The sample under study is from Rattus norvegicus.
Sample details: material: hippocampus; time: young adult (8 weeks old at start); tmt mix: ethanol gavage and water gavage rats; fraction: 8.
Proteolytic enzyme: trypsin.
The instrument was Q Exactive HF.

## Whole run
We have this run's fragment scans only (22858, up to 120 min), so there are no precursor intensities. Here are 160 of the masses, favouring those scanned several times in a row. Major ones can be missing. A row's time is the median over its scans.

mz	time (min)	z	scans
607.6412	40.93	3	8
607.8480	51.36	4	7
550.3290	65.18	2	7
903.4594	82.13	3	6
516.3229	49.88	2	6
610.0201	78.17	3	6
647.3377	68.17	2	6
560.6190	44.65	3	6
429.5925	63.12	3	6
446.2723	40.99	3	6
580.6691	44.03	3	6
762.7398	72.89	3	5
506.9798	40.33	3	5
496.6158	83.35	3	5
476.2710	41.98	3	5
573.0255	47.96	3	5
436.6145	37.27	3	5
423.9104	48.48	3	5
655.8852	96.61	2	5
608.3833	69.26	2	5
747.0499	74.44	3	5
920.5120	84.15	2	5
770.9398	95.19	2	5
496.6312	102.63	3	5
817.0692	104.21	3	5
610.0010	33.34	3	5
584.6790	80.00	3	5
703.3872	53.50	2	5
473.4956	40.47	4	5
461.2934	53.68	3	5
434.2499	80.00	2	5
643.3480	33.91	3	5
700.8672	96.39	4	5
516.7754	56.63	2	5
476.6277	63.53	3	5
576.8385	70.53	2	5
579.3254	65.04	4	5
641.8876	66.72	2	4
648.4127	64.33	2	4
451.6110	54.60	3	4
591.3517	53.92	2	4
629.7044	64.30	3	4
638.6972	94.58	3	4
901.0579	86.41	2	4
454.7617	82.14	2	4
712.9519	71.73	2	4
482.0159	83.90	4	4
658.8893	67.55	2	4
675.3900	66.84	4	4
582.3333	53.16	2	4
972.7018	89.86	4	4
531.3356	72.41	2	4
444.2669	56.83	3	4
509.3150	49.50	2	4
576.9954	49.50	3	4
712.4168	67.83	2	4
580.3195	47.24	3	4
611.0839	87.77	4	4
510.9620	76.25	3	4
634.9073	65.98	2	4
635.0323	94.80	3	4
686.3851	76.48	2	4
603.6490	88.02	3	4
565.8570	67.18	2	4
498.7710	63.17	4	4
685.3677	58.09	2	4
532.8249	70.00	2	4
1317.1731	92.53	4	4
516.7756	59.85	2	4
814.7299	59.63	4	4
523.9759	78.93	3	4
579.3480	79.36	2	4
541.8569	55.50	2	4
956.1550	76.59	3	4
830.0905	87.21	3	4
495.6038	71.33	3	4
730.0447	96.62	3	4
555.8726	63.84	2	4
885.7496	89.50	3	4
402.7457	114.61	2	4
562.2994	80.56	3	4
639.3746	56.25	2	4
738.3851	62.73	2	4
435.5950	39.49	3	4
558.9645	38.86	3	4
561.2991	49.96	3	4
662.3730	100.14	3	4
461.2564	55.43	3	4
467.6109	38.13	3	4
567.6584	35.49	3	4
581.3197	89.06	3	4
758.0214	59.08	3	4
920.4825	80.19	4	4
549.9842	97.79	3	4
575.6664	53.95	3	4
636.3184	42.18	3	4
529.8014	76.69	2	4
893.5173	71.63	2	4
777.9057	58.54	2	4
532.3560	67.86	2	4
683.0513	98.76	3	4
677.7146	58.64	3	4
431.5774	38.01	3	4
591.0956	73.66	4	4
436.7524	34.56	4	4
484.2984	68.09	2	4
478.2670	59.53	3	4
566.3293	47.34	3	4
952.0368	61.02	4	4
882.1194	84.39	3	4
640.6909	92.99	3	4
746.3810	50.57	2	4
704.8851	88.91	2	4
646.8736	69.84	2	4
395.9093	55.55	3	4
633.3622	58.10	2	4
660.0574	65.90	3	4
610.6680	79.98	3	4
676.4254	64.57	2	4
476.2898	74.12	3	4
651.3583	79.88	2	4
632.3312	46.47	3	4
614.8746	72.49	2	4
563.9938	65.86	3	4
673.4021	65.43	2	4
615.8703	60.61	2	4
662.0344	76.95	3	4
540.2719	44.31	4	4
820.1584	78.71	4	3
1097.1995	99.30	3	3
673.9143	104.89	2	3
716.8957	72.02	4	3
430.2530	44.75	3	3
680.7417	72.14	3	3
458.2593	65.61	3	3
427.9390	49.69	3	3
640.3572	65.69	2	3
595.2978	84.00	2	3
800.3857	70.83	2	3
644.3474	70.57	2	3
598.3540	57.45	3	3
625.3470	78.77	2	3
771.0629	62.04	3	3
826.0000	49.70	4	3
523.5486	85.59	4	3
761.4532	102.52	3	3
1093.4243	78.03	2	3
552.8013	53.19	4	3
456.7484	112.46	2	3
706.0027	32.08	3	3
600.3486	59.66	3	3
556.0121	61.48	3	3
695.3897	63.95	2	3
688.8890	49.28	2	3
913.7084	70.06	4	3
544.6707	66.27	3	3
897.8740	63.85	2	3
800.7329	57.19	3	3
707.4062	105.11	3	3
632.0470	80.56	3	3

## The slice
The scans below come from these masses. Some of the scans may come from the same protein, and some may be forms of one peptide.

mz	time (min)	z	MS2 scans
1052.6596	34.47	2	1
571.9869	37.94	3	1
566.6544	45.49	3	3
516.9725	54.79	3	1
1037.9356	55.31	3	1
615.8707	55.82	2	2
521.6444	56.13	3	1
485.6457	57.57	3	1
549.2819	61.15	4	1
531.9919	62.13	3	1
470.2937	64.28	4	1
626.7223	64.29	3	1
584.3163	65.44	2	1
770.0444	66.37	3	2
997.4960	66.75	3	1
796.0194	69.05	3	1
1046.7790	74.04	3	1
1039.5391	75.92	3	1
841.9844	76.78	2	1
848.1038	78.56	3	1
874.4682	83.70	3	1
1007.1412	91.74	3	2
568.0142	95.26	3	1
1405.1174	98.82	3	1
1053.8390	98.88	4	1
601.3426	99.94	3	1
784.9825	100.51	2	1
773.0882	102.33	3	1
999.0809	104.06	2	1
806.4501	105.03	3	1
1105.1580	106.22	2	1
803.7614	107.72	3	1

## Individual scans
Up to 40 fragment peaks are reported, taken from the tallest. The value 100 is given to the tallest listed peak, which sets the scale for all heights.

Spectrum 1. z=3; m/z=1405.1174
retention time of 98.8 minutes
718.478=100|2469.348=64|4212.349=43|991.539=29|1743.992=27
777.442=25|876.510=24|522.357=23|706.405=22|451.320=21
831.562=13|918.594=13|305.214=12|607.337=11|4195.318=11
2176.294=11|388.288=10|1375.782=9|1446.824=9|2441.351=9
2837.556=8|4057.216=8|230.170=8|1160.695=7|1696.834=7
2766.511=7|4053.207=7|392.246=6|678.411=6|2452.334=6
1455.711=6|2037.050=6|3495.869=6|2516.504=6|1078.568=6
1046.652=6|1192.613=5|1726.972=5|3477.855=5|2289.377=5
Candidate sequences:
1. (tmtpro)-STNVAVDSGGFDELGGLLK(tmtpro)PTVASQNQSLPVAK(tmtpro) selected as M+1 99%
Protein: a variant or close relative of Phosphatidylinositol-binding clathrin assembly protein (Picalm, O55012)
Fragment assignments: 718.478: y4, 2469.348: b19, 4212.349: precursor, 991.539: b7, 1743.992: y14, 777.442: b5, 876.510: b6, 522.357: y2, 706.405: b4, 451.320: y1, 831.562: y5, 918.594: y6, 305.214: intact tag, 607.337: b3, 2176.294: y15, 1375.782: y10, 1446.824: y11, 2441.351: a19, 2837.556: b23, 1160.695: y8, 1696.834: b14, 2766.511: b22, 392.246: b1, 678.411: a4, 2452.334: b19-NH3, 2037.050: b18, 2516.504: y19, 1078.568: b8, 1046.652: y7, 1192.613: b10, 1726.972: y14-NH3, 3477.855: b29-NH3, 2289.377: y16

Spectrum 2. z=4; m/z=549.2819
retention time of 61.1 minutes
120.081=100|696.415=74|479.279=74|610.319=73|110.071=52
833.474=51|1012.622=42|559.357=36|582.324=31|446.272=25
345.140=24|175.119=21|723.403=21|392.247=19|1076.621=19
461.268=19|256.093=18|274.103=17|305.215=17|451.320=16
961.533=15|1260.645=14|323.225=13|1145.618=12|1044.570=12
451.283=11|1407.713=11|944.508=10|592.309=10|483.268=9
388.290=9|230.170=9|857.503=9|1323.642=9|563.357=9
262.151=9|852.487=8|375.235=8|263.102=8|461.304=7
Candidate sequences:
1. (tmtpro)-SSMLFDTM(ox)QHHLALSR 99%
Protein: Microtubule-associated protein 1B (Map1b, P15205)
Fragment assignments: 120.081: imm F, 696.415: y6, 479.279: b2, 610.319: b3, 110.071: imm H, 833.474: y7, 559.357: y5, 582.324: a3, 446.272: y4, 175.119: y1, 723.403: b4, 392.247: b1, 461.268: b2-H2O, 305.215: intact tag, 961.533: y8, 1260.645: y11-CH4SO, 1145.618: y10-CH4SO, 1044.570: y9-CH4SO, 451.283: a2, 1407.713: y12-CH4SO, 944.508: y8-NH3, 592.309: b3-H2O, 262.151: y2, 375.235: y3, 263.102: int FD

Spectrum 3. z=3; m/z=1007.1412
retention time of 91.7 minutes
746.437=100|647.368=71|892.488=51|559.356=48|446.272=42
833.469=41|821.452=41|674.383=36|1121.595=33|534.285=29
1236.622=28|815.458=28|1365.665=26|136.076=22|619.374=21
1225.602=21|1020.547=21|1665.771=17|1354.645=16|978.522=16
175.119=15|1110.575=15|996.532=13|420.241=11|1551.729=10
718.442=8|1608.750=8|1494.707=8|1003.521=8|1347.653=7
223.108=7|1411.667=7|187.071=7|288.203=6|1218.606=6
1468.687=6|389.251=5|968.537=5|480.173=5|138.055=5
Candidate sequences:
1. (tmtpro)-DNIVSYNDEGGGEEDTQAFDIGTLR 99%
Protein: Cadherin 10 (Cdh10, F1LR98)
Fragment assignments: 746.437: b4, 647.368: b3, 892.488: y8, 559.356: y5, 446.272: y4, 833.469: b5, 821.452: y7, 674.383: y6, 1121.595: y10, 534.285: b2, 1236.622: y11, 815.458: b5-H2O, 1365.665: y12, 136.076: imm Y, 619.374: a3, 1225.602: b8, 1020.547: y9, 1665.771: y16, 1354.645: b9, 978.522: b6-H2O, 175.119: y1, 1110.575: b7, 996.532: b6, 420.241: b1, 1551.729: y14, 718.442: a4, 1608.750: y15, 1494.707: y13, 1003.521: y9-NH3, 1347.653: y12-H2O, 1411.667: b10, 187.071: int EG, 288.203: y2, 1218.606: y11-H2O, 1468.687: b11, 389.251: y3, 968.537: a6, 480.173: int SYND

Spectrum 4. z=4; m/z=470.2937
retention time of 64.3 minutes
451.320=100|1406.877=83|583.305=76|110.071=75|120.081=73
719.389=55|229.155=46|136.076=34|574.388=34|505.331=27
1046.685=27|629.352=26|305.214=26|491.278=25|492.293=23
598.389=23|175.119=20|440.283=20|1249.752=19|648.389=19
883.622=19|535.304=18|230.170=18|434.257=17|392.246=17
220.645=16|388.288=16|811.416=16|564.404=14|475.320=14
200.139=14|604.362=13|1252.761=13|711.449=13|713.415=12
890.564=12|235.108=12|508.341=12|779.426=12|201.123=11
Candidate sequences:
1. (tmtpro)-EGLDIYK(tmtpro)K(tmtpro) 99%
Protein: Phosphatidylinositol-binding clathrin assembly protein (Picalm, O55012)
Fragment assignments: 451.320: y1, 719.389: b4, 136.076: imm Y, 1046.685: y3, 305.214: intact tag, 491.278: b2, 883.622: y2, 434.257: b1, 604.362: b3

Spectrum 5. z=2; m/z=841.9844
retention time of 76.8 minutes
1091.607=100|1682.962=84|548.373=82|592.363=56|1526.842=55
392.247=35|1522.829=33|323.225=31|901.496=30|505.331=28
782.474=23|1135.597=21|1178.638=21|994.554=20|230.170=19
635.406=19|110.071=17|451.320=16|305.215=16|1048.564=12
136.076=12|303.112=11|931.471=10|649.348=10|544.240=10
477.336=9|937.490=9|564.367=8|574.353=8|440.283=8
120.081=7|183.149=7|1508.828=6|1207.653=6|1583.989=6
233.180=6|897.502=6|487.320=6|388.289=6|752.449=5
Candidate sequences:
1. (tmtpro)-SISPPDFSPK(tmtpro) 99%
Protein: Microtubule-associated protein 1B (Map1b, P15205)
Fragment assignments: 1091.607: y7, 1682.962: precursor, 548.373: y2, 592.363: b3, 392.247: b1, 901.496: b6, 505.331: b2, 782.474: y4, 1135.597: b8, 1178.638: y8, 994.554: y6, 635.406: y3, 451.320: y1, 305.215: intact tag, 1048.564: b7, 544.240: int PPDFS, 477.336: a2, 564.367: a3, 574.353: b3-H2O, 120.081: imm F, 897.502: y5, 487.320: b2-H2O

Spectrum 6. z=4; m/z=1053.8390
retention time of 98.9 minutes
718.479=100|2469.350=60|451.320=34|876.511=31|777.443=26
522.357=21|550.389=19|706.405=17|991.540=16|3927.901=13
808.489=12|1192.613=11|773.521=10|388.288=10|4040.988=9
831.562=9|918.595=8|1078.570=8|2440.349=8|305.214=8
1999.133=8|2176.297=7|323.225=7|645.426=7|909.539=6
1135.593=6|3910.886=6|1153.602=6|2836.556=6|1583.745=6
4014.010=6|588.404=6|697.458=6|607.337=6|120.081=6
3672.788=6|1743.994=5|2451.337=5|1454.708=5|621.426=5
Candidate sequences:
1. (tmtpro)-STNVAVDSGGFDELGGLLK(tmtpro)PTVASQNQSLPVAK(tmtpro) 99%
Protein: a variant or close relative of Phosphatidylinositol-binding clathrin assembly protein (Picalm, O55012)
Fragment assignments: 718.479: y4, 2469.350: b19, 451.320: y1, 876.511: b6, 777.443: b5, 522.357: y2, 706.405: b4, 991.540: b7, 1192.613: b10, 831.562: y5, 918.595: y6, 1078.570: b8, 305.214: intact tag, 2176.297: y15, 1135.593: b9, 1583.745: b13, 607.337: b3, 120.081: imm F, 1743.994: y14, 2451.337: b19-H2O, 1454.708: b12, 621.426: y3

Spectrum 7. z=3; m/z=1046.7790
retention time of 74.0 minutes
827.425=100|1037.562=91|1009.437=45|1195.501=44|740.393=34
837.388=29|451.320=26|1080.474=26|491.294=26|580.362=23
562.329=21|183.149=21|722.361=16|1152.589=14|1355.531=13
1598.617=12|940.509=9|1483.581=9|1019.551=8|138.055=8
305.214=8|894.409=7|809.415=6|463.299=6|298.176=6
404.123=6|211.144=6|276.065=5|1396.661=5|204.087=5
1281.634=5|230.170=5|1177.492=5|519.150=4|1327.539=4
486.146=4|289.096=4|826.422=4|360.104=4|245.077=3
Candidate sequences:
1. (tmtpro)-WAC(cam)DGDADC(cam)QDGSDEDPISC(cam)EK(tmtpro) 99%
Protein: Sortilin-related receptor (Sorl1, P0DSP1)
Fragment assignments: 827.425: y4, 1037.562: y6, 1009.437: b6, 1195.501: b8, 740.393: y3, 837.388: b4, 451.320: y1, 1080.474: b7, 491.294: b1, 580.362: y2, 562.329: b2, 183.149: int PI-CO, 722.361: b3, 1152.589: y7, 1355.531: b9, 1598.617: b11, 940.509: y5, 1483.581: b10, 1019.551: y6-H2O, 305.214: intact tag, 894.409: b5, 809.415: y4-H2O, 463.299: a1, 298.176: int PIS, 404.123: int DC(cam)Q, 211.144: int PI, 276.065: int C(cam)D, 1396.661: y9, 1281.634: y8, 1177.492: b8-H2O, 519.150: int DC(cam)QD, 1327.539: a9, 289.096: int C(cam)Q, 360.104: int DED, 245.077: int DE

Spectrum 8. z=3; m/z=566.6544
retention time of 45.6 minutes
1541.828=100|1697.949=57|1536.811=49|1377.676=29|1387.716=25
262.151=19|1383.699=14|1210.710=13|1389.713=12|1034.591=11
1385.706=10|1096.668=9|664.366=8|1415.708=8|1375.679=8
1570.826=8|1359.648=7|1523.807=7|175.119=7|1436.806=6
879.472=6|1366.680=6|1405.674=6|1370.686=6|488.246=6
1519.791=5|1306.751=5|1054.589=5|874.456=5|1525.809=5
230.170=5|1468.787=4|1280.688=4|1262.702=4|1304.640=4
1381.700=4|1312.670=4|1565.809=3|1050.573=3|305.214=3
Candidate sequences:
1. (tmtpro)-MLDK(tmtpro)NPESR 99%
Protein: Calcium/calmodulin-dependent protein kinase kinase 2 (Camkk2, O88831)
Fragment assignments: 1697.949: precursor, 262.151: y2, 1210.710: b5, 1034.591: y6, 1096.668: b4, 664.366: b3, 175.119: y1, 1436.806: b7, 488.246: y4, 1262.702: y8, 305.214: intact tag

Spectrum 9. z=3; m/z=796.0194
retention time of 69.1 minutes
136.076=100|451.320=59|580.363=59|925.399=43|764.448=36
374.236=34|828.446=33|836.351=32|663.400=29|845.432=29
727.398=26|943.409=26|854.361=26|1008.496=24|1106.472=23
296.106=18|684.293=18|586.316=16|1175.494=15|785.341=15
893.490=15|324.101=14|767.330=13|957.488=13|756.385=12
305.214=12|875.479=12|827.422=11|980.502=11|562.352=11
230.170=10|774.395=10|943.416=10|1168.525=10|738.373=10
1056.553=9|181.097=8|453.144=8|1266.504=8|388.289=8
Candidate sequences:
1. (tmtpro)-S(ph)PDTSAYC(cam)YETM(ox)EK(tmtpro) 99%
Protein: Microtubule-associated protein 1B (Map1b, P15205)
Fragment assignments: 136.076: imm Y, 451.320: y1, 580.363: y2, 925.399: b6-H2O, 764.448: y4-CH4SO, 828.446: y4, 663.400: y3-CH4SO, 845.432: b6-H3PO4, 727.398: y3, 943.409: b6, 854.361: b5-H2O, 1008.496: b7-H3PO4, 1106.472: b7, 296.106: int YC(cam)-CO, 684.293: b3, 586.316: b3-H3PO4, 785.341: b4, 893.490: y5-CH4SO, 324.101: int YC(cam), 767.330: b4-H2O, 957.488: y5, 305.214: intact tag, 562.352: y2-H2O, 774.395: b5-H3PO4, 1168.525: b8-H3PO4, 1056.553: y6-CH4SO, 453.144: int C(cam)YE, 1266.504: b8

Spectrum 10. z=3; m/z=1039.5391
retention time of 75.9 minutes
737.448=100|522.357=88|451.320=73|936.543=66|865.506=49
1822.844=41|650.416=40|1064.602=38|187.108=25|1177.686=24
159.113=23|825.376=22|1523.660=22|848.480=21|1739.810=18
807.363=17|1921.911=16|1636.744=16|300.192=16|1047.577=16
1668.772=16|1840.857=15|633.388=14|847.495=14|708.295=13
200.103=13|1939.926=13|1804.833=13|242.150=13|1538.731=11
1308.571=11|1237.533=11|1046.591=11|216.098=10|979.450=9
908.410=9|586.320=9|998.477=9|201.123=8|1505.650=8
Candidate sequences:
1. SVLSQAEEATVGHTEEATVIQAQSQAK(tmtpro) 99%
Protein: A-kinase anchor protein 5 (Akap5, P24587)
Fragment assignments: 737.448: y4, 522.357: y2, 451.320: y1, 936.543: y6, 865.506: y5, 1822.844: b18-H2O, 650.416: y3, 1064.602: y7, 187.108: b2, 1177.686: y8, 159.113: a2, 848.480: y5-NH3, 1739.810: b17, 1921.911: b19-H2O, 300.192: b3, 1047.577: y7-NH3, 1668.772: b16, 1840.857: b18, 633.388: y3-NH3, 847.495: y5-H2O, 200.103: int QA, 1939.926: b19, 242.150: int IQ, 1046.591: y7-H2O, 216.098: int SQ, 586.320: b6, 998.477: b10-H2O, 201.123: int LS

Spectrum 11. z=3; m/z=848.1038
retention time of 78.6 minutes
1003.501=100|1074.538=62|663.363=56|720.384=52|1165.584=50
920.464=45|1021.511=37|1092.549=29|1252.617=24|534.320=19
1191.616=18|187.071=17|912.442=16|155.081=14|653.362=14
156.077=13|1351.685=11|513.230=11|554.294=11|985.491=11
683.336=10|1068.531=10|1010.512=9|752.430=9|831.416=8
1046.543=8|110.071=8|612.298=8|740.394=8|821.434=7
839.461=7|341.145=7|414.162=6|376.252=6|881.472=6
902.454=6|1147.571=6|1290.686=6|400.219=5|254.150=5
Candidate sequences:
1. (tmtpro)-ASAEGEATAVVSPGVTQAVVEEH 99%
Protein: Microtubule-associated protein 1B (Map1b, P15205)
Fragment assignments: 1003.501: b8-H2O, 1074.538: b9-H2O, 663.363: b4, 720.384: b5, 1165.584: y11, 920.464: b7, 1021.511: b8, 1092.549: b9, 1252.617: y12, 534.320: b3, 1191.616: b10, 187.071: int EG, 912.442: y8, 155.081: int PG, 156.077: y1, 1351.685: y13, 513.230: y4, 554.294: int PGVTQA, 683.336: y6, 1068.531: y10, 831.416: b6-H2O, 110.071: imm H, 612.298: y5, 414.162: y3, 376.252: b1, 902.454: b7-H2O, 1147.571: y11-H2O, 1290.686: b11, 400.219: int VTQA, 254.150: int PGV

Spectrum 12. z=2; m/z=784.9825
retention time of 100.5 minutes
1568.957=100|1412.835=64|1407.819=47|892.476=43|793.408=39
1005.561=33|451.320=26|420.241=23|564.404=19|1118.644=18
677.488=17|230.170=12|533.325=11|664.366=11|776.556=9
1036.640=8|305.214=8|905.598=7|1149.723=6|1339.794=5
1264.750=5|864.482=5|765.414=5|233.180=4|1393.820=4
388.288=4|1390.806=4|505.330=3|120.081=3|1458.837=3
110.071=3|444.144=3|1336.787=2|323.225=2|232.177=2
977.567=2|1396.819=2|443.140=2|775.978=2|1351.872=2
Candidate sequences:
1. (tmtpro)-DIMEVILK(tmtpro) 99%
Protein: L-2-hydroxyglutarate dehydrogenase, mitochondrial (L2hgdh, D3ZVS2)
Fragment assignments: 1568.957: precursor, 892.476: b5, 793.408: b4, 1005.561: b6, 451.320: y1, 420.241: b1, 564.404: y2, 1118.644: b7, 677.488: y3, 533.325: b2, 664.366: b3, 776.556: y4, 1036.640: y6, 305.214: intact tag, 905.598: y5, 1149.723: y7, 864.482: a5, 765.414: a4, 505.330: a2, 977.567: a6, 775.978: precursor-H2O++

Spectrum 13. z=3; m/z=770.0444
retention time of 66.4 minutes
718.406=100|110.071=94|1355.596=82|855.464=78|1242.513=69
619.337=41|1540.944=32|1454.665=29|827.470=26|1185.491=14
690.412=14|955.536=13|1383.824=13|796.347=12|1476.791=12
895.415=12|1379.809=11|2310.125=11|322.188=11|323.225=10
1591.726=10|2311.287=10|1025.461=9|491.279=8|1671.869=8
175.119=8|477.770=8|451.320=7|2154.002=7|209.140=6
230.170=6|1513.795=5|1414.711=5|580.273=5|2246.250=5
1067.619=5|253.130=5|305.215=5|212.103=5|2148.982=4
Candidate sequences:
1. (tmtpro)-GEQVHVLGC(cam)EVSEEEFR 99%
Protein: Elongator complex protein 5 (Elp5, Q6IUP3)
Fragment assignments: 718.406: b4, 110.071: imm H, 855.464: b5, 619.337: b3, 827.470: a5, 690.412: a4, 796.347: y6, 895.415: y7, 322.188: y2, 491.279: b2, 175.119: y1, 477.770: b6++, 580.273: y4, 1067.619: b7, 305.215: intact tag

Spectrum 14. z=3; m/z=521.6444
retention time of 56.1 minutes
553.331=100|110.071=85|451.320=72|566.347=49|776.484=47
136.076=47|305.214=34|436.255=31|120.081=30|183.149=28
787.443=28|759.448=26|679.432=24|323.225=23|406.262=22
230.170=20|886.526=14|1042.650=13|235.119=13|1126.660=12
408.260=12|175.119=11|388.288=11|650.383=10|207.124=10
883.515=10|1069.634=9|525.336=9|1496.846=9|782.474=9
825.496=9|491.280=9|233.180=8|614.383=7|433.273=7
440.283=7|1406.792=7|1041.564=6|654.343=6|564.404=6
Candidate sequences:
1. (tmtpro)-TFPHPIDK(tmtpro) 99%
Protein: a variant or close relative of Son of sevenless homolog 1 (Drosophila) (Sos1, A6H9Q3)
Fragment assignments: 553.331: b2, 110.071: imm H, 451.320: y1, 566.347: y2, 776.484: y4, 305.214: intact tag, 120.081: imm F, 787.443: b4, 759.448: a4, 679.432: y3, 406.262: b1, 235.119: int PH, 650.383: b3, 207.124: int PH-CO, 525.336: a2

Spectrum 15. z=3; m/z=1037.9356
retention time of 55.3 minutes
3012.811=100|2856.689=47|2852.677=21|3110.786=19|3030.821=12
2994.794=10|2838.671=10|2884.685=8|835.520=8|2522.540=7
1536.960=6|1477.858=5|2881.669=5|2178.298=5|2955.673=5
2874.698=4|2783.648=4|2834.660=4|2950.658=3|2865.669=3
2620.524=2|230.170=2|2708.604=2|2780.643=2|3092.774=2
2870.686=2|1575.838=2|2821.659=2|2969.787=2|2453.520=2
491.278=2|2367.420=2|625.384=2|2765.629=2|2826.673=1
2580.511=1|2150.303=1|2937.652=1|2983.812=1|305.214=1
Candidate sequences:
1. (tmtpro)-ADS(ph)RESLK(tmtpro)PATK(tmtpro)PLSSK(tmtpro) 45%
2. (tmtpro)-ADSRES(ph)LK(tmtpro)PATK(tmtpro)PLSSK(tmtpro) 40%
The doubt is over which residue is modified.
Protein: Microtubule-associated protein 1B (Map1b, P15205)
Fragment assignments for the leading candidate: 835.520: y5, 1536.960: y9, 1477.858: b8-H3PO4, 1575.838: b8, 491.278: b2, 625.384: y3, 305.214: intact tag

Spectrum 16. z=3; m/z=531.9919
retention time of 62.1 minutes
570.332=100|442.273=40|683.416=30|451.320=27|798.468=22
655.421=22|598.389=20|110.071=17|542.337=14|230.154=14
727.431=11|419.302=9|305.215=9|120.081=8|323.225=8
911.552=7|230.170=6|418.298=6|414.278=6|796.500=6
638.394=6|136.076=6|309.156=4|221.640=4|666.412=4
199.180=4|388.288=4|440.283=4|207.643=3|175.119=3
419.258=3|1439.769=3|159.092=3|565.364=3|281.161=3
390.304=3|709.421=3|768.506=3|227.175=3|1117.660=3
Candidate sequences:
1. (tmtpro)-HQIIAEFK(tmtpro) 99%
Protein: Intraflagellar transport protein 81 homolog (Ift81, P83829)
Fragment assignments: 570.332: b2, 442.273: b1, 683.416: b3, 451.320: y1, 798.468: y4, 655.421: a3, 598.389: y2, 110.071: imm H, 542.337: a2, 727.431: y3, 305.215: intact tag, 120.081: imm F, 911.552: y5, 414.278: a1, 796.500: b4, 221.640: b1++, 199.180: int II-CO, 709.421: y3-H2O, 768.506: a4, 227.175: int II

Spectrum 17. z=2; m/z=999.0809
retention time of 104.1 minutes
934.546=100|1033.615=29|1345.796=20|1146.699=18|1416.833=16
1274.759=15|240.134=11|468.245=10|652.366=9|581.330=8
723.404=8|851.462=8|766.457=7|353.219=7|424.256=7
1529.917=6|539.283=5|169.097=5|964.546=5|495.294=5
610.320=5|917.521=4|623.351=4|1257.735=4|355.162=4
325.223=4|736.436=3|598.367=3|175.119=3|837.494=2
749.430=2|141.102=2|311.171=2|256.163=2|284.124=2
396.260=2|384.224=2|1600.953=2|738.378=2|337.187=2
Candidate sequences: none found

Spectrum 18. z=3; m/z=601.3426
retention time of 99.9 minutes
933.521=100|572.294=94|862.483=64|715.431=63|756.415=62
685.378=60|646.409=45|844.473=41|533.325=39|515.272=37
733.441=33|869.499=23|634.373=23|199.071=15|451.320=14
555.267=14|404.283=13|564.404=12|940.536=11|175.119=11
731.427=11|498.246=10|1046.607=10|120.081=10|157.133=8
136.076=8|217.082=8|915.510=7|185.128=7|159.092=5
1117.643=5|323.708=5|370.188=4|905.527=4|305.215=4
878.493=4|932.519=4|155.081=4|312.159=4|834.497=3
Candidate sequences:
1. (tmtpro)-VELSEALALGPGWR 99%
Protein: U8 snoRNA-decapping enzyme (Nudt16, G3V7P6)
Fragment assignments: 933.521: b6, 572.294: y5, 862.483: b5, 715.431: b4-H2O, 756.415: y7, 685.378: y6, 646.409: b3, 844.473: b5-H2O, 533.325: b2, 515.272: y4, 733.441: b4, 869.499: y8, 199.071: int SE-H2O, 555.267: y5-NH3, 404.283: b1, 940.536: y9, 175.119: y1, 498.246: y4-NH3, 1046.607: b7, 157.133: int AL-CO, 217.082: int SE, 915.510: b6-H2O, 185.128: int AL, 159.092: imm W, 1117.643: b8, 905.527: a6, 305.215: intact tag, 155.081: int GP

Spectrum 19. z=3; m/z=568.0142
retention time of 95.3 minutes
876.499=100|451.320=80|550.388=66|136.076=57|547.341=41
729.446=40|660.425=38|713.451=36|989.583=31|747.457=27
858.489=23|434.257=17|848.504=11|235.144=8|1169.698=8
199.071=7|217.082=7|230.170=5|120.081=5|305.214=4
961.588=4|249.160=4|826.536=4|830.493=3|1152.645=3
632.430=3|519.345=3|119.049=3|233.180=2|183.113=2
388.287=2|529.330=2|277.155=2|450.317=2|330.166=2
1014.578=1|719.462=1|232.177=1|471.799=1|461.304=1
Candidate sequences:
1. (tmtpro)-ELLSELYVK(tmtpro) 99%
Protein: Phosphorylase b kinase regulatory subunit alpha, skeletal muscle isoform (Phka1, Q64649)
Fragment assignments: 876.499: b5, 451.320: y1, 550.388: y2, 136.076: imm Y, 547.341: b2, 729.446: b4-H2O, 660.425: b3, 713.451: y3, 989.583: b6, 747.457: b4, 858.489: b5-H2O, 434.257: b1, 848.504: a5, 199.071: int SE-H2O, 217.082: int SE, 305.214: intact tag, 961.588: a6, 249.160: int LY-CO, 826.536: y4, 1152.645: b7, 632.430: a3, 519.345: a2, 529.330: b2-H2O, 277.155: int LY, 330.166: int LSE, 719.462: a4

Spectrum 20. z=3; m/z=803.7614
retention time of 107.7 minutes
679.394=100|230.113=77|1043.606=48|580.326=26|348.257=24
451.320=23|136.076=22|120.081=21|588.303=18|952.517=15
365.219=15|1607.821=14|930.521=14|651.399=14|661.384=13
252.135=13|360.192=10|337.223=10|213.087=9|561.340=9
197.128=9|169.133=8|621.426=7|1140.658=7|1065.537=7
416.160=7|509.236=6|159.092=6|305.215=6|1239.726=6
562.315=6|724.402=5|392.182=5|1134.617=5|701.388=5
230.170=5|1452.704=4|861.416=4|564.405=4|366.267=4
Candidate sequences:
1. (tmtpro)-SSTVPPGLPVYLDLC(cam)YIPN 90%
Protein: Microtubule-associated protein 1B (Map1b, P15205)
Fragment assignments: 679.394: b4, 230.113: y2, 1043.606: b8, 580.326: b3, 136.076: imm Y, 588.303: int PVYLD, 365.219: int PPGL, 930.521: b7, 651.399: a4, 661.384: b4-H2O, 252.135: int PPG, 360.192: int PVY, 213.087: y2-NH3, 561.340: int PPGLPV, 197.128: int VP, 169.133: int VP-CO, 1140.658: b9, 305.215: intact tag, 1239.726: b10, 562.315: b3-H2O, 392.182: int YLD, 701.388: int PVYLDL

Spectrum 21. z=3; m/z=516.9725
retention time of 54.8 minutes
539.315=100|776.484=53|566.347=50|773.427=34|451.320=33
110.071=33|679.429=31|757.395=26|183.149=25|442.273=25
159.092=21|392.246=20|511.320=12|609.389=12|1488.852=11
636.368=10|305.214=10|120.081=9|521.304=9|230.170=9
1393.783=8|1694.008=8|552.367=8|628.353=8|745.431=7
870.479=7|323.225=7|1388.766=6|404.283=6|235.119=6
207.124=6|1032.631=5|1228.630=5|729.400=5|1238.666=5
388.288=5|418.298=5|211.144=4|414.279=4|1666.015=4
Candidate sequences:
1. (tmtpro)-SFPHPIDK(tmtpro) 99%
Protein: Son of sevenless homolog 1 (Drosophila) (Sos1, A6H9Q3)
Fragment assignments: 539.315: b2, 776.484: y4, 566.347: y2, 773.427: b4, 451.320: y1, 110.071: imm H, 679.429: y3, 183.149: int PI-CO, 392.246: b1, 511.320: a2, 636.368: b3, 305.214: intact tag, 120.081: imm F, 521.304: b2-H2O, 745.431: a4, 870.479: b5, 235.119: int PH, 207.124: int PH-CO, 211.144: int PI

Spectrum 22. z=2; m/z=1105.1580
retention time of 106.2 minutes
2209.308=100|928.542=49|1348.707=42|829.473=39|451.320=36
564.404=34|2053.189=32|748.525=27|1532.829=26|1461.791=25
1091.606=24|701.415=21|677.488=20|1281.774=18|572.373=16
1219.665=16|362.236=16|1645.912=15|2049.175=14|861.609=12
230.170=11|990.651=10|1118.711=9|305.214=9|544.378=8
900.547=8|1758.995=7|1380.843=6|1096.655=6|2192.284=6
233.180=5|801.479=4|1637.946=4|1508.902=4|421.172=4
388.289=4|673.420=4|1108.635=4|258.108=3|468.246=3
Candidate sequences:
1. (tmtpro)-GPIEQVYQEIAILK(tmtpro) 99%
Protein: Calcium/calmodulin-dependent protein kinase kinase 2 (Camkk2, O88831)
Fragment assignments: 2209.308: precursor, 928.542: b6, 1348.707: b9, 829.473: b5, 451.320: y1, 564.404: y2, 748.525: y4, 1532.829: b11, 1461.791: b10, 1091.606: b7, 701.415: b4, 677.488: y3, 1281.774: y8, 572.373: b3, 1219.665: b8, 362.236: b1, 1645.912: b12, 861.609: y5, 990.651: y6, 1118.711: y7, 305.214: intact tag, 544.378: a3, 900.547: a6, 1758.995: b13, 1380.843: y9, 801.479: a5, 1637.946: y11, 1508.902: y10, 421.172: int YQE, 673.420: a4, 258.108: int EQ, 468.246: int PIEQ

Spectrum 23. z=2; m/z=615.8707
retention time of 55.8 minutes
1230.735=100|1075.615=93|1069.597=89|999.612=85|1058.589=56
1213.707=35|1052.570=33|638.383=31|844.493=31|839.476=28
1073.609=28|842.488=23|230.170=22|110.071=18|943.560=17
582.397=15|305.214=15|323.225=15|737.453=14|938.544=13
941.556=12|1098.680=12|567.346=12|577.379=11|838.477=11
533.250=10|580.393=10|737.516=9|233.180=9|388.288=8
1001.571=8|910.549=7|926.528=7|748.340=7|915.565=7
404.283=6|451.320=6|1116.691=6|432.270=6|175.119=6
Candidate sequences: not identified

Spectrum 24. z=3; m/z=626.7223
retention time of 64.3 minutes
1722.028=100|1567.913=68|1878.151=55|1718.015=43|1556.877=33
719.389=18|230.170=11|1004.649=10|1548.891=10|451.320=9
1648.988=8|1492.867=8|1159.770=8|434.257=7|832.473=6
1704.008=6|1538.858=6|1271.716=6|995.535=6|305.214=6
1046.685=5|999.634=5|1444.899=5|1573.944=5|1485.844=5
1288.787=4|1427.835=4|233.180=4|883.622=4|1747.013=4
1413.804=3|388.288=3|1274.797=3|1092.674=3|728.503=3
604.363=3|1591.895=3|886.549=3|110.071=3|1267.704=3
The same neutral mass as scan 4, at another charge and at about the same time. Shared peaks include scan 4's b1, b3, b4, y1, y2 and y3.
Candidate sequences:
1. (tmtpro)-EGLDIYK(tmtpro)K(tmtpro) 99%
Protein: Phosphatidylinositol-binding clathrin assembly protein (Picalm, O55012)
Fragment assignments: 1878.151: precursor, 719.389: b4, 451.320: y1, 1159.770: y4, 434.257: b1, 832.473: b5, 995.535: b6, 305.214: intact tag, 1046.685: y3, 1444.899: y7, 1427.835: b7, 883.622: y2, 1274.797: y5, 604.363: b3

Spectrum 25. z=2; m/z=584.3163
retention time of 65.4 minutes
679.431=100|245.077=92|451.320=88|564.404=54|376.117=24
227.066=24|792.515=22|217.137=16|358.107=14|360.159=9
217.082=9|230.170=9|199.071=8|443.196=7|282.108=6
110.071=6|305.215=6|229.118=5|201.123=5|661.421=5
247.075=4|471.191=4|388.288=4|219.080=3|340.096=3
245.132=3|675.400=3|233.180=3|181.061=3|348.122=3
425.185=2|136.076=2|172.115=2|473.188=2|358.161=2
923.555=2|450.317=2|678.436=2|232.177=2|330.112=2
Candidate sequences:
1. (ac)-M(ox)EGVELK(tmtpro) 90%
Protein: BCL2 interacting protein 2 (Bnip2, A0A0G2K1P3)
Fragment assignments: 451.320: y1, 564.404: y2, 376.117: b3, 792.515: y4, 358.107: b3-H2O, 305.215: intact tag, 348.122: a3

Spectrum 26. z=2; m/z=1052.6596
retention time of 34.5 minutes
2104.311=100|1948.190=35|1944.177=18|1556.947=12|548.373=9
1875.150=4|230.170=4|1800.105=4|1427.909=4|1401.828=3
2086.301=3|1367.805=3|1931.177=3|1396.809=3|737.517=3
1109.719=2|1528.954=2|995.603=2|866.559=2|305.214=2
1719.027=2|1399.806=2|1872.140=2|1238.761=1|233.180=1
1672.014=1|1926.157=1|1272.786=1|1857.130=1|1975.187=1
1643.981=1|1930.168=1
Candidate sequences:
1. (tmtpro)-K(tmtpro)EEK(tmtpro)EPK(tmtpro) 99%
Protein: Microtubule-associated protein 1B (Map1b, P15205)
Fragment assignments: 2104.311: precursor, 1556.947: b5, 548.373: y2, 1427.909: b4, 1367.805: y6, 737.517: b1, 1109.719: y4, 1528.954: a5, 995.603: b3, 866.559: b2, 305.214: intact tag, 1238.761: y5

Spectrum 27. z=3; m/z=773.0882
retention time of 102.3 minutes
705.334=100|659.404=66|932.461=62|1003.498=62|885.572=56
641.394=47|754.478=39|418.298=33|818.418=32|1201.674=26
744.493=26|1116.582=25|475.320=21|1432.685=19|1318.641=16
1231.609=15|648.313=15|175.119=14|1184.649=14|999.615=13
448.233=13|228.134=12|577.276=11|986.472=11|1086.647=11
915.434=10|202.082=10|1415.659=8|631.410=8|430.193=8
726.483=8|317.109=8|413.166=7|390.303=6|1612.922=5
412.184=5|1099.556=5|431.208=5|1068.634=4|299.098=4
Candidate sequences:
1. (tmtpro)-IGPSILNSDLANLGAEC(cam)LR 99%
Protein: Ribulose-phosphate 3-epimerase (Rpe, A0A8I6GEB4)
Fragment assignments: 705.334: y6, 659.404: b4, 932.461: y8, 1003.498: y9, 885.572: b6, 641.394: b4-H2O, 754.478: b5-H2O, 418.298: b1, 818.418: y7, 1201.674: b9, 1116.582: y10, 475.320: b2, 1432.685: y13, 1318.641: y12, 1231.609: y11, 648.313: y5, 175.119: y1, 1184.649: b9-NH3, 999.615: b7, 448.233: y3, 228.134: int LN, 577.276: y4, 986.472: y9-NH3, 1086.647: b8, 915.434: y8-NH3, 202.082: int NS, 1415.659: y13-NH3, 631.410: a4, 430.193: int LNSD, 317.109: int NSD, 390.303: a1, 1612.922: b13, 1099.556: y10-NH3, 431.208: y3-NH3, 1068.634: b8-H2O, 299.098: int NSD-H2O

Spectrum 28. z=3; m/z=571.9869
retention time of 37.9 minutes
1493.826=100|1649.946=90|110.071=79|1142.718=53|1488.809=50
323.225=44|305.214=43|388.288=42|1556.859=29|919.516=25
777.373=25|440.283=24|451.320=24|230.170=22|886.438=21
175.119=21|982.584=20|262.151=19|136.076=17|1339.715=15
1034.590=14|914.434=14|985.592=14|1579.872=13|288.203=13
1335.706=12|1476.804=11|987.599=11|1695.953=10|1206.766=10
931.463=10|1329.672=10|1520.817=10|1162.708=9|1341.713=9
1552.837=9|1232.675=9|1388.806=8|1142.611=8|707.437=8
Against scan 8, this peptide measures about 16.00 Da heavier. Shared peaks include that scan's y1, y2 and y6.
Candidate sequences:
1. (tmtpro)-M(ox)LDK(tmtpro)NPESR 90%
Protein: Calcium/calmodulin-dependent protein kinase kinase 2 (Camkk2, O88831)
Fragment assignments: 305.214: intact tag, 175.119: y1, 262.151: y2, 1034.590: y6, 1162.708: b5-CH4SO, 1388.806: b7-CH4SO

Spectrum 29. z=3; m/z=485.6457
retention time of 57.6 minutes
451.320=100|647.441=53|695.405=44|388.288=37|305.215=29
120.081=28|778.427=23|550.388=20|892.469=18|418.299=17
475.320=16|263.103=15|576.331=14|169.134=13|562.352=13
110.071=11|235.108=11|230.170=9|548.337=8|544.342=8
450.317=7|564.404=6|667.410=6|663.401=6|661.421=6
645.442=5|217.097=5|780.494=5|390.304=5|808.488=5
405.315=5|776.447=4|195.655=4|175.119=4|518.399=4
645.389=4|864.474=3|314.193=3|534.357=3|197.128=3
Candidate sequences:
1. FDK(tmtpro)LPVK(tmtpro) 98%
Protein: AT-rich interaction domain 1A (Arid1a, D4A3E3)
Fragment assignments: 451.320: y1, 647.441: y3, 695.405: b3, 305.215: intact tag, 120.081: imm F, 550.388: y2, 263.103: b2, 169.134: int PV-CO, 235.108: a2, 548.337: int DK(tmtpro), 667.410: a3, 661.421: int DK(tmtpro)L, 780.494: a4, 808.488: b4, 197.128: int PV

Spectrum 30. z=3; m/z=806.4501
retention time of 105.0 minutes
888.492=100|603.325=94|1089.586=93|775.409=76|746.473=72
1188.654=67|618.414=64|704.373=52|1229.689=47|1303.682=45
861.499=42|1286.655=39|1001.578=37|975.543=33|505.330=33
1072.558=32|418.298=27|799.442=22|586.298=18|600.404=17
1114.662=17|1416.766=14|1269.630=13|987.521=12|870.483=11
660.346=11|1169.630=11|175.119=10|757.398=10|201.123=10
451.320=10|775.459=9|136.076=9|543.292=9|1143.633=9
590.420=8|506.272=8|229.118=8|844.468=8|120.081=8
Candidate sequences:
1. (tmtpro)-LSIQDNNVDLILATPPFSR 99%
Protein: AT-rich interaction domain 1A (Arid1a, D4A3E3)
Fragment assignments: 888.492: y8, 603.325: y5, 1089.586: b7, 775.409: y7, 746.473: b4, 1188.654: b8, 618.414: b3, 704.373: y6, 1229.689: y11, 1303.682: b9, 861.499: b5, 1286.655: b9-NH3, 1001.578: y9, 975.543: b6, 505.330: b2, 1072.558: b7-NH3, 418.298: b1, 586.298: y5-NH3, 600.404: b3-H2O, 1114.662: y10, 1416.766: b10, 870.483: y8-H2O, 175.119: y1, 757.398: y7-H2O, 201.123: int SI, 590.420: a3, 506.272: y4, 229.118: int DL, 844.468: b5-NH3, 120.081: imm F

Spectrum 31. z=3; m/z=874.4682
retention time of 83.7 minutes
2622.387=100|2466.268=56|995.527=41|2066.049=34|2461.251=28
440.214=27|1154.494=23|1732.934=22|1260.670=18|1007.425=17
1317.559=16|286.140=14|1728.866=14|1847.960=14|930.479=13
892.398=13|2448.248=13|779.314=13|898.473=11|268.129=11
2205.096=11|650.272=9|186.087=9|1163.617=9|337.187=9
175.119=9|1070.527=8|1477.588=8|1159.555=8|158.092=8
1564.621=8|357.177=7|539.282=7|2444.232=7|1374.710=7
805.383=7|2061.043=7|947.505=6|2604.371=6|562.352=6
Candidate sequences:
1. (tmtpro)-LGSPDDSNSALLSLPGYRPTTR 60%
Protein: Nuclear mitotic apparatus protein 1 (Numa1, F1LW91), if the peptide is right
Fragment assignments: 1732.934: y16, 1847.960: y17, 930.479: y8-NH3, 175.119: y1, 1159.555: b9-H2O, 158.092: y1-NH3, 947.505: y8, 562.352: b3

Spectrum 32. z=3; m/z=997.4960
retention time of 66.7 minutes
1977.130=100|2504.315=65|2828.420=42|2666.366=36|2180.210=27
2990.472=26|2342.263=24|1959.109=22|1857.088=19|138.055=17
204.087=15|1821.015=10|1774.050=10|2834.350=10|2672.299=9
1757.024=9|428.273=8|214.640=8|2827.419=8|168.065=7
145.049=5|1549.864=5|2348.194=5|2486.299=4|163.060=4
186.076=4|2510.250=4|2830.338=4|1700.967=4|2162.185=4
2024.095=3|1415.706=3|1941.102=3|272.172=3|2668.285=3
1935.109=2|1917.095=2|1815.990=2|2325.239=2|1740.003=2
Candidate sequences: no peptide assigned

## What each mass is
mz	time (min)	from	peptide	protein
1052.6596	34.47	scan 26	(tmtpro)-K(tmtpro)EEK(tmtpro)EPK(tmtpro)	Map1b
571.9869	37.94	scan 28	(tmtpro)-M(ox)LDK(tmtpro)NPESR	Camkk2
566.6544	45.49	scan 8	(tmtpro)-MLDK(tmtpro)NPESR	Camkk2
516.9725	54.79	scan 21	(tmtpro)-SFPHPIDK(tmtpro)	Sos1
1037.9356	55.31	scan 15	(tmtpro)-ADS(ph)RESLK(tmtpro)PATK(tmtpro)PLSSK(tmtpro) (site uncertain)	Map1b
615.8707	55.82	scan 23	unknown	-
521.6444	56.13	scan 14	(tmtpro)-TFPHPIDK(tmtpro)	a variant or close relative of Sos1
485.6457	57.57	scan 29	FDK(tmtpro)LPVK(tmtpro)	Arid1a
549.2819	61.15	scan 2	(tmtpro)-SSMLFDTM(ox)QHHLALSR	Map1b
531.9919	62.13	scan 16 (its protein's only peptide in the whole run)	(tmtpro)-HQIIAEFK(tmtpro)	Ift81 (rests on one peptide)
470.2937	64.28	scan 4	(tmtpro)-EGLDIYK(tmtpro)K(tmtpro)	Picalm
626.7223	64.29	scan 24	(tmtpro)-EGLDIYK(tmtpro)K(tmtpro)	Picalm
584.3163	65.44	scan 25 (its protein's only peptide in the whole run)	(ac)-M(ox)EGVELK(tmtpro)	Bnip2 (rests on one peptide)
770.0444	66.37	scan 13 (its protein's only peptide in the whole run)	(tmtpro)-GEQVHVLGC(cam)EVSEEEFR	Elp5 (rests on one peptide)
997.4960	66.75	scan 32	unknown	-
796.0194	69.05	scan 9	(tmtpro)-S(ph)PDTSAYC(cam)YETM(ox)EK(tmtpro)	Map1b
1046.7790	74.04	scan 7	(tmtpro)-WAC(cam)DGDADC(cam)QDGSDEDPISC(cam)EK(tmtpro)	Sorl1
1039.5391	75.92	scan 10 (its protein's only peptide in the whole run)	SVLSQAEEATVGHTEEATVIQAQSQAK(tmtpro)	Akap5 (rests on one peptide)
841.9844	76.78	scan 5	(tmtpro)-SISPPDFSPK(tmtpro)	Map1b
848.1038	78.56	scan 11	(tmtpro)-ASAEGEATAVVSPGVTQAVVEEH	Map1b
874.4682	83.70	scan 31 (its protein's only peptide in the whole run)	(tmtpro)-LGSPDDSNSALLSLPGYRPTTR (uncertain)	Numa1, if the peptide is right (rests on one peptide)
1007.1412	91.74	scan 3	(tmtpro)-DNIVSYNDEGGGEEDTQAFDIGTLR	Cdh10
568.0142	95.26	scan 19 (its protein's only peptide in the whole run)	(tmtpro)-ELLSELYVK(tmtpro)	Phka1 (rests on one peptide)
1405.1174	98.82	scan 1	(tmtpro)-STNVAVDSGGFDELGGLLK(tmtpro)PTVASQNQSLPVAK(tmtpro) selected as M+1	a variant or close relative of Picalm
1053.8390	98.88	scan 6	(tmtpro)-STNVAVDSGGFDELGGLLK(tmtpro)PTVASQNQSLPVAK(tmtpro)	a variant or close relative of Picalm
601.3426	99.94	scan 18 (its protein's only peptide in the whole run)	(tmtpro)-VELSEALALGPGWR	Nudt16 (rests on one peptide)
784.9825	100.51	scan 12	(tmtpro)-DIMEVILK(tmtpro)	L2hgdh
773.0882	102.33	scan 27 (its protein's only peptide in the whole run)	(tmtpro)-IGPSILNSDLANLGAEC(cam)LR	Rpe (rests on one peptide)
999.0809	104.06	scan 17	unknown	-
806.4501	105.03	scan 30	(tmtpro)-LSIQDNNVDLILATPPFSR	Arid1a
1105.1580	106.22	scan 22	(tmtpro)-GPIEQVYQEIAILK(tmtpro)	Camkk2
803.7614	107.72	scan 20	(tmtpro)-SSTVPPGLPVYLDLC(cam)YIPN	Map1b

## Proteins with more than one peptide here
- Scans 1, 4, 6 and 24: 2 peptides of Phosphatidylinositol-binding clathrin assembly protein (Picalm, O55012) or of its close relatives.
- Scans 2, 5, 9, 11, 15, 20 and 26: 7 peptides of Microtubule-associated protein 1B (Map1b, P15205). These scans cover residues 539-555, 721-727, 1280-1302, 1611-1620, 1827-1842, 2027-2040 and 2340-2358 of its 2461 residues.
- Scans 8, 22 and 28: 2 peptides of Calcium/calmodulin-dependent protein kinase kinase 2 (Camkk2, O88831). These scans cover residues 227-240 and 425-433 of its 587 residues.
- Scans 14 and 21: 2 peptides of Son of sevenless homolog 1 (Drosophila) (Sos1, A6H9Q3) or of its close relatives.
- Scans 29 and 30: 2 peptides of AT-rich interaction domain 1A (Arid1a, D4A3E3). These scans cover residues 1815-1821 and 2131-2149 of its 2291 residues.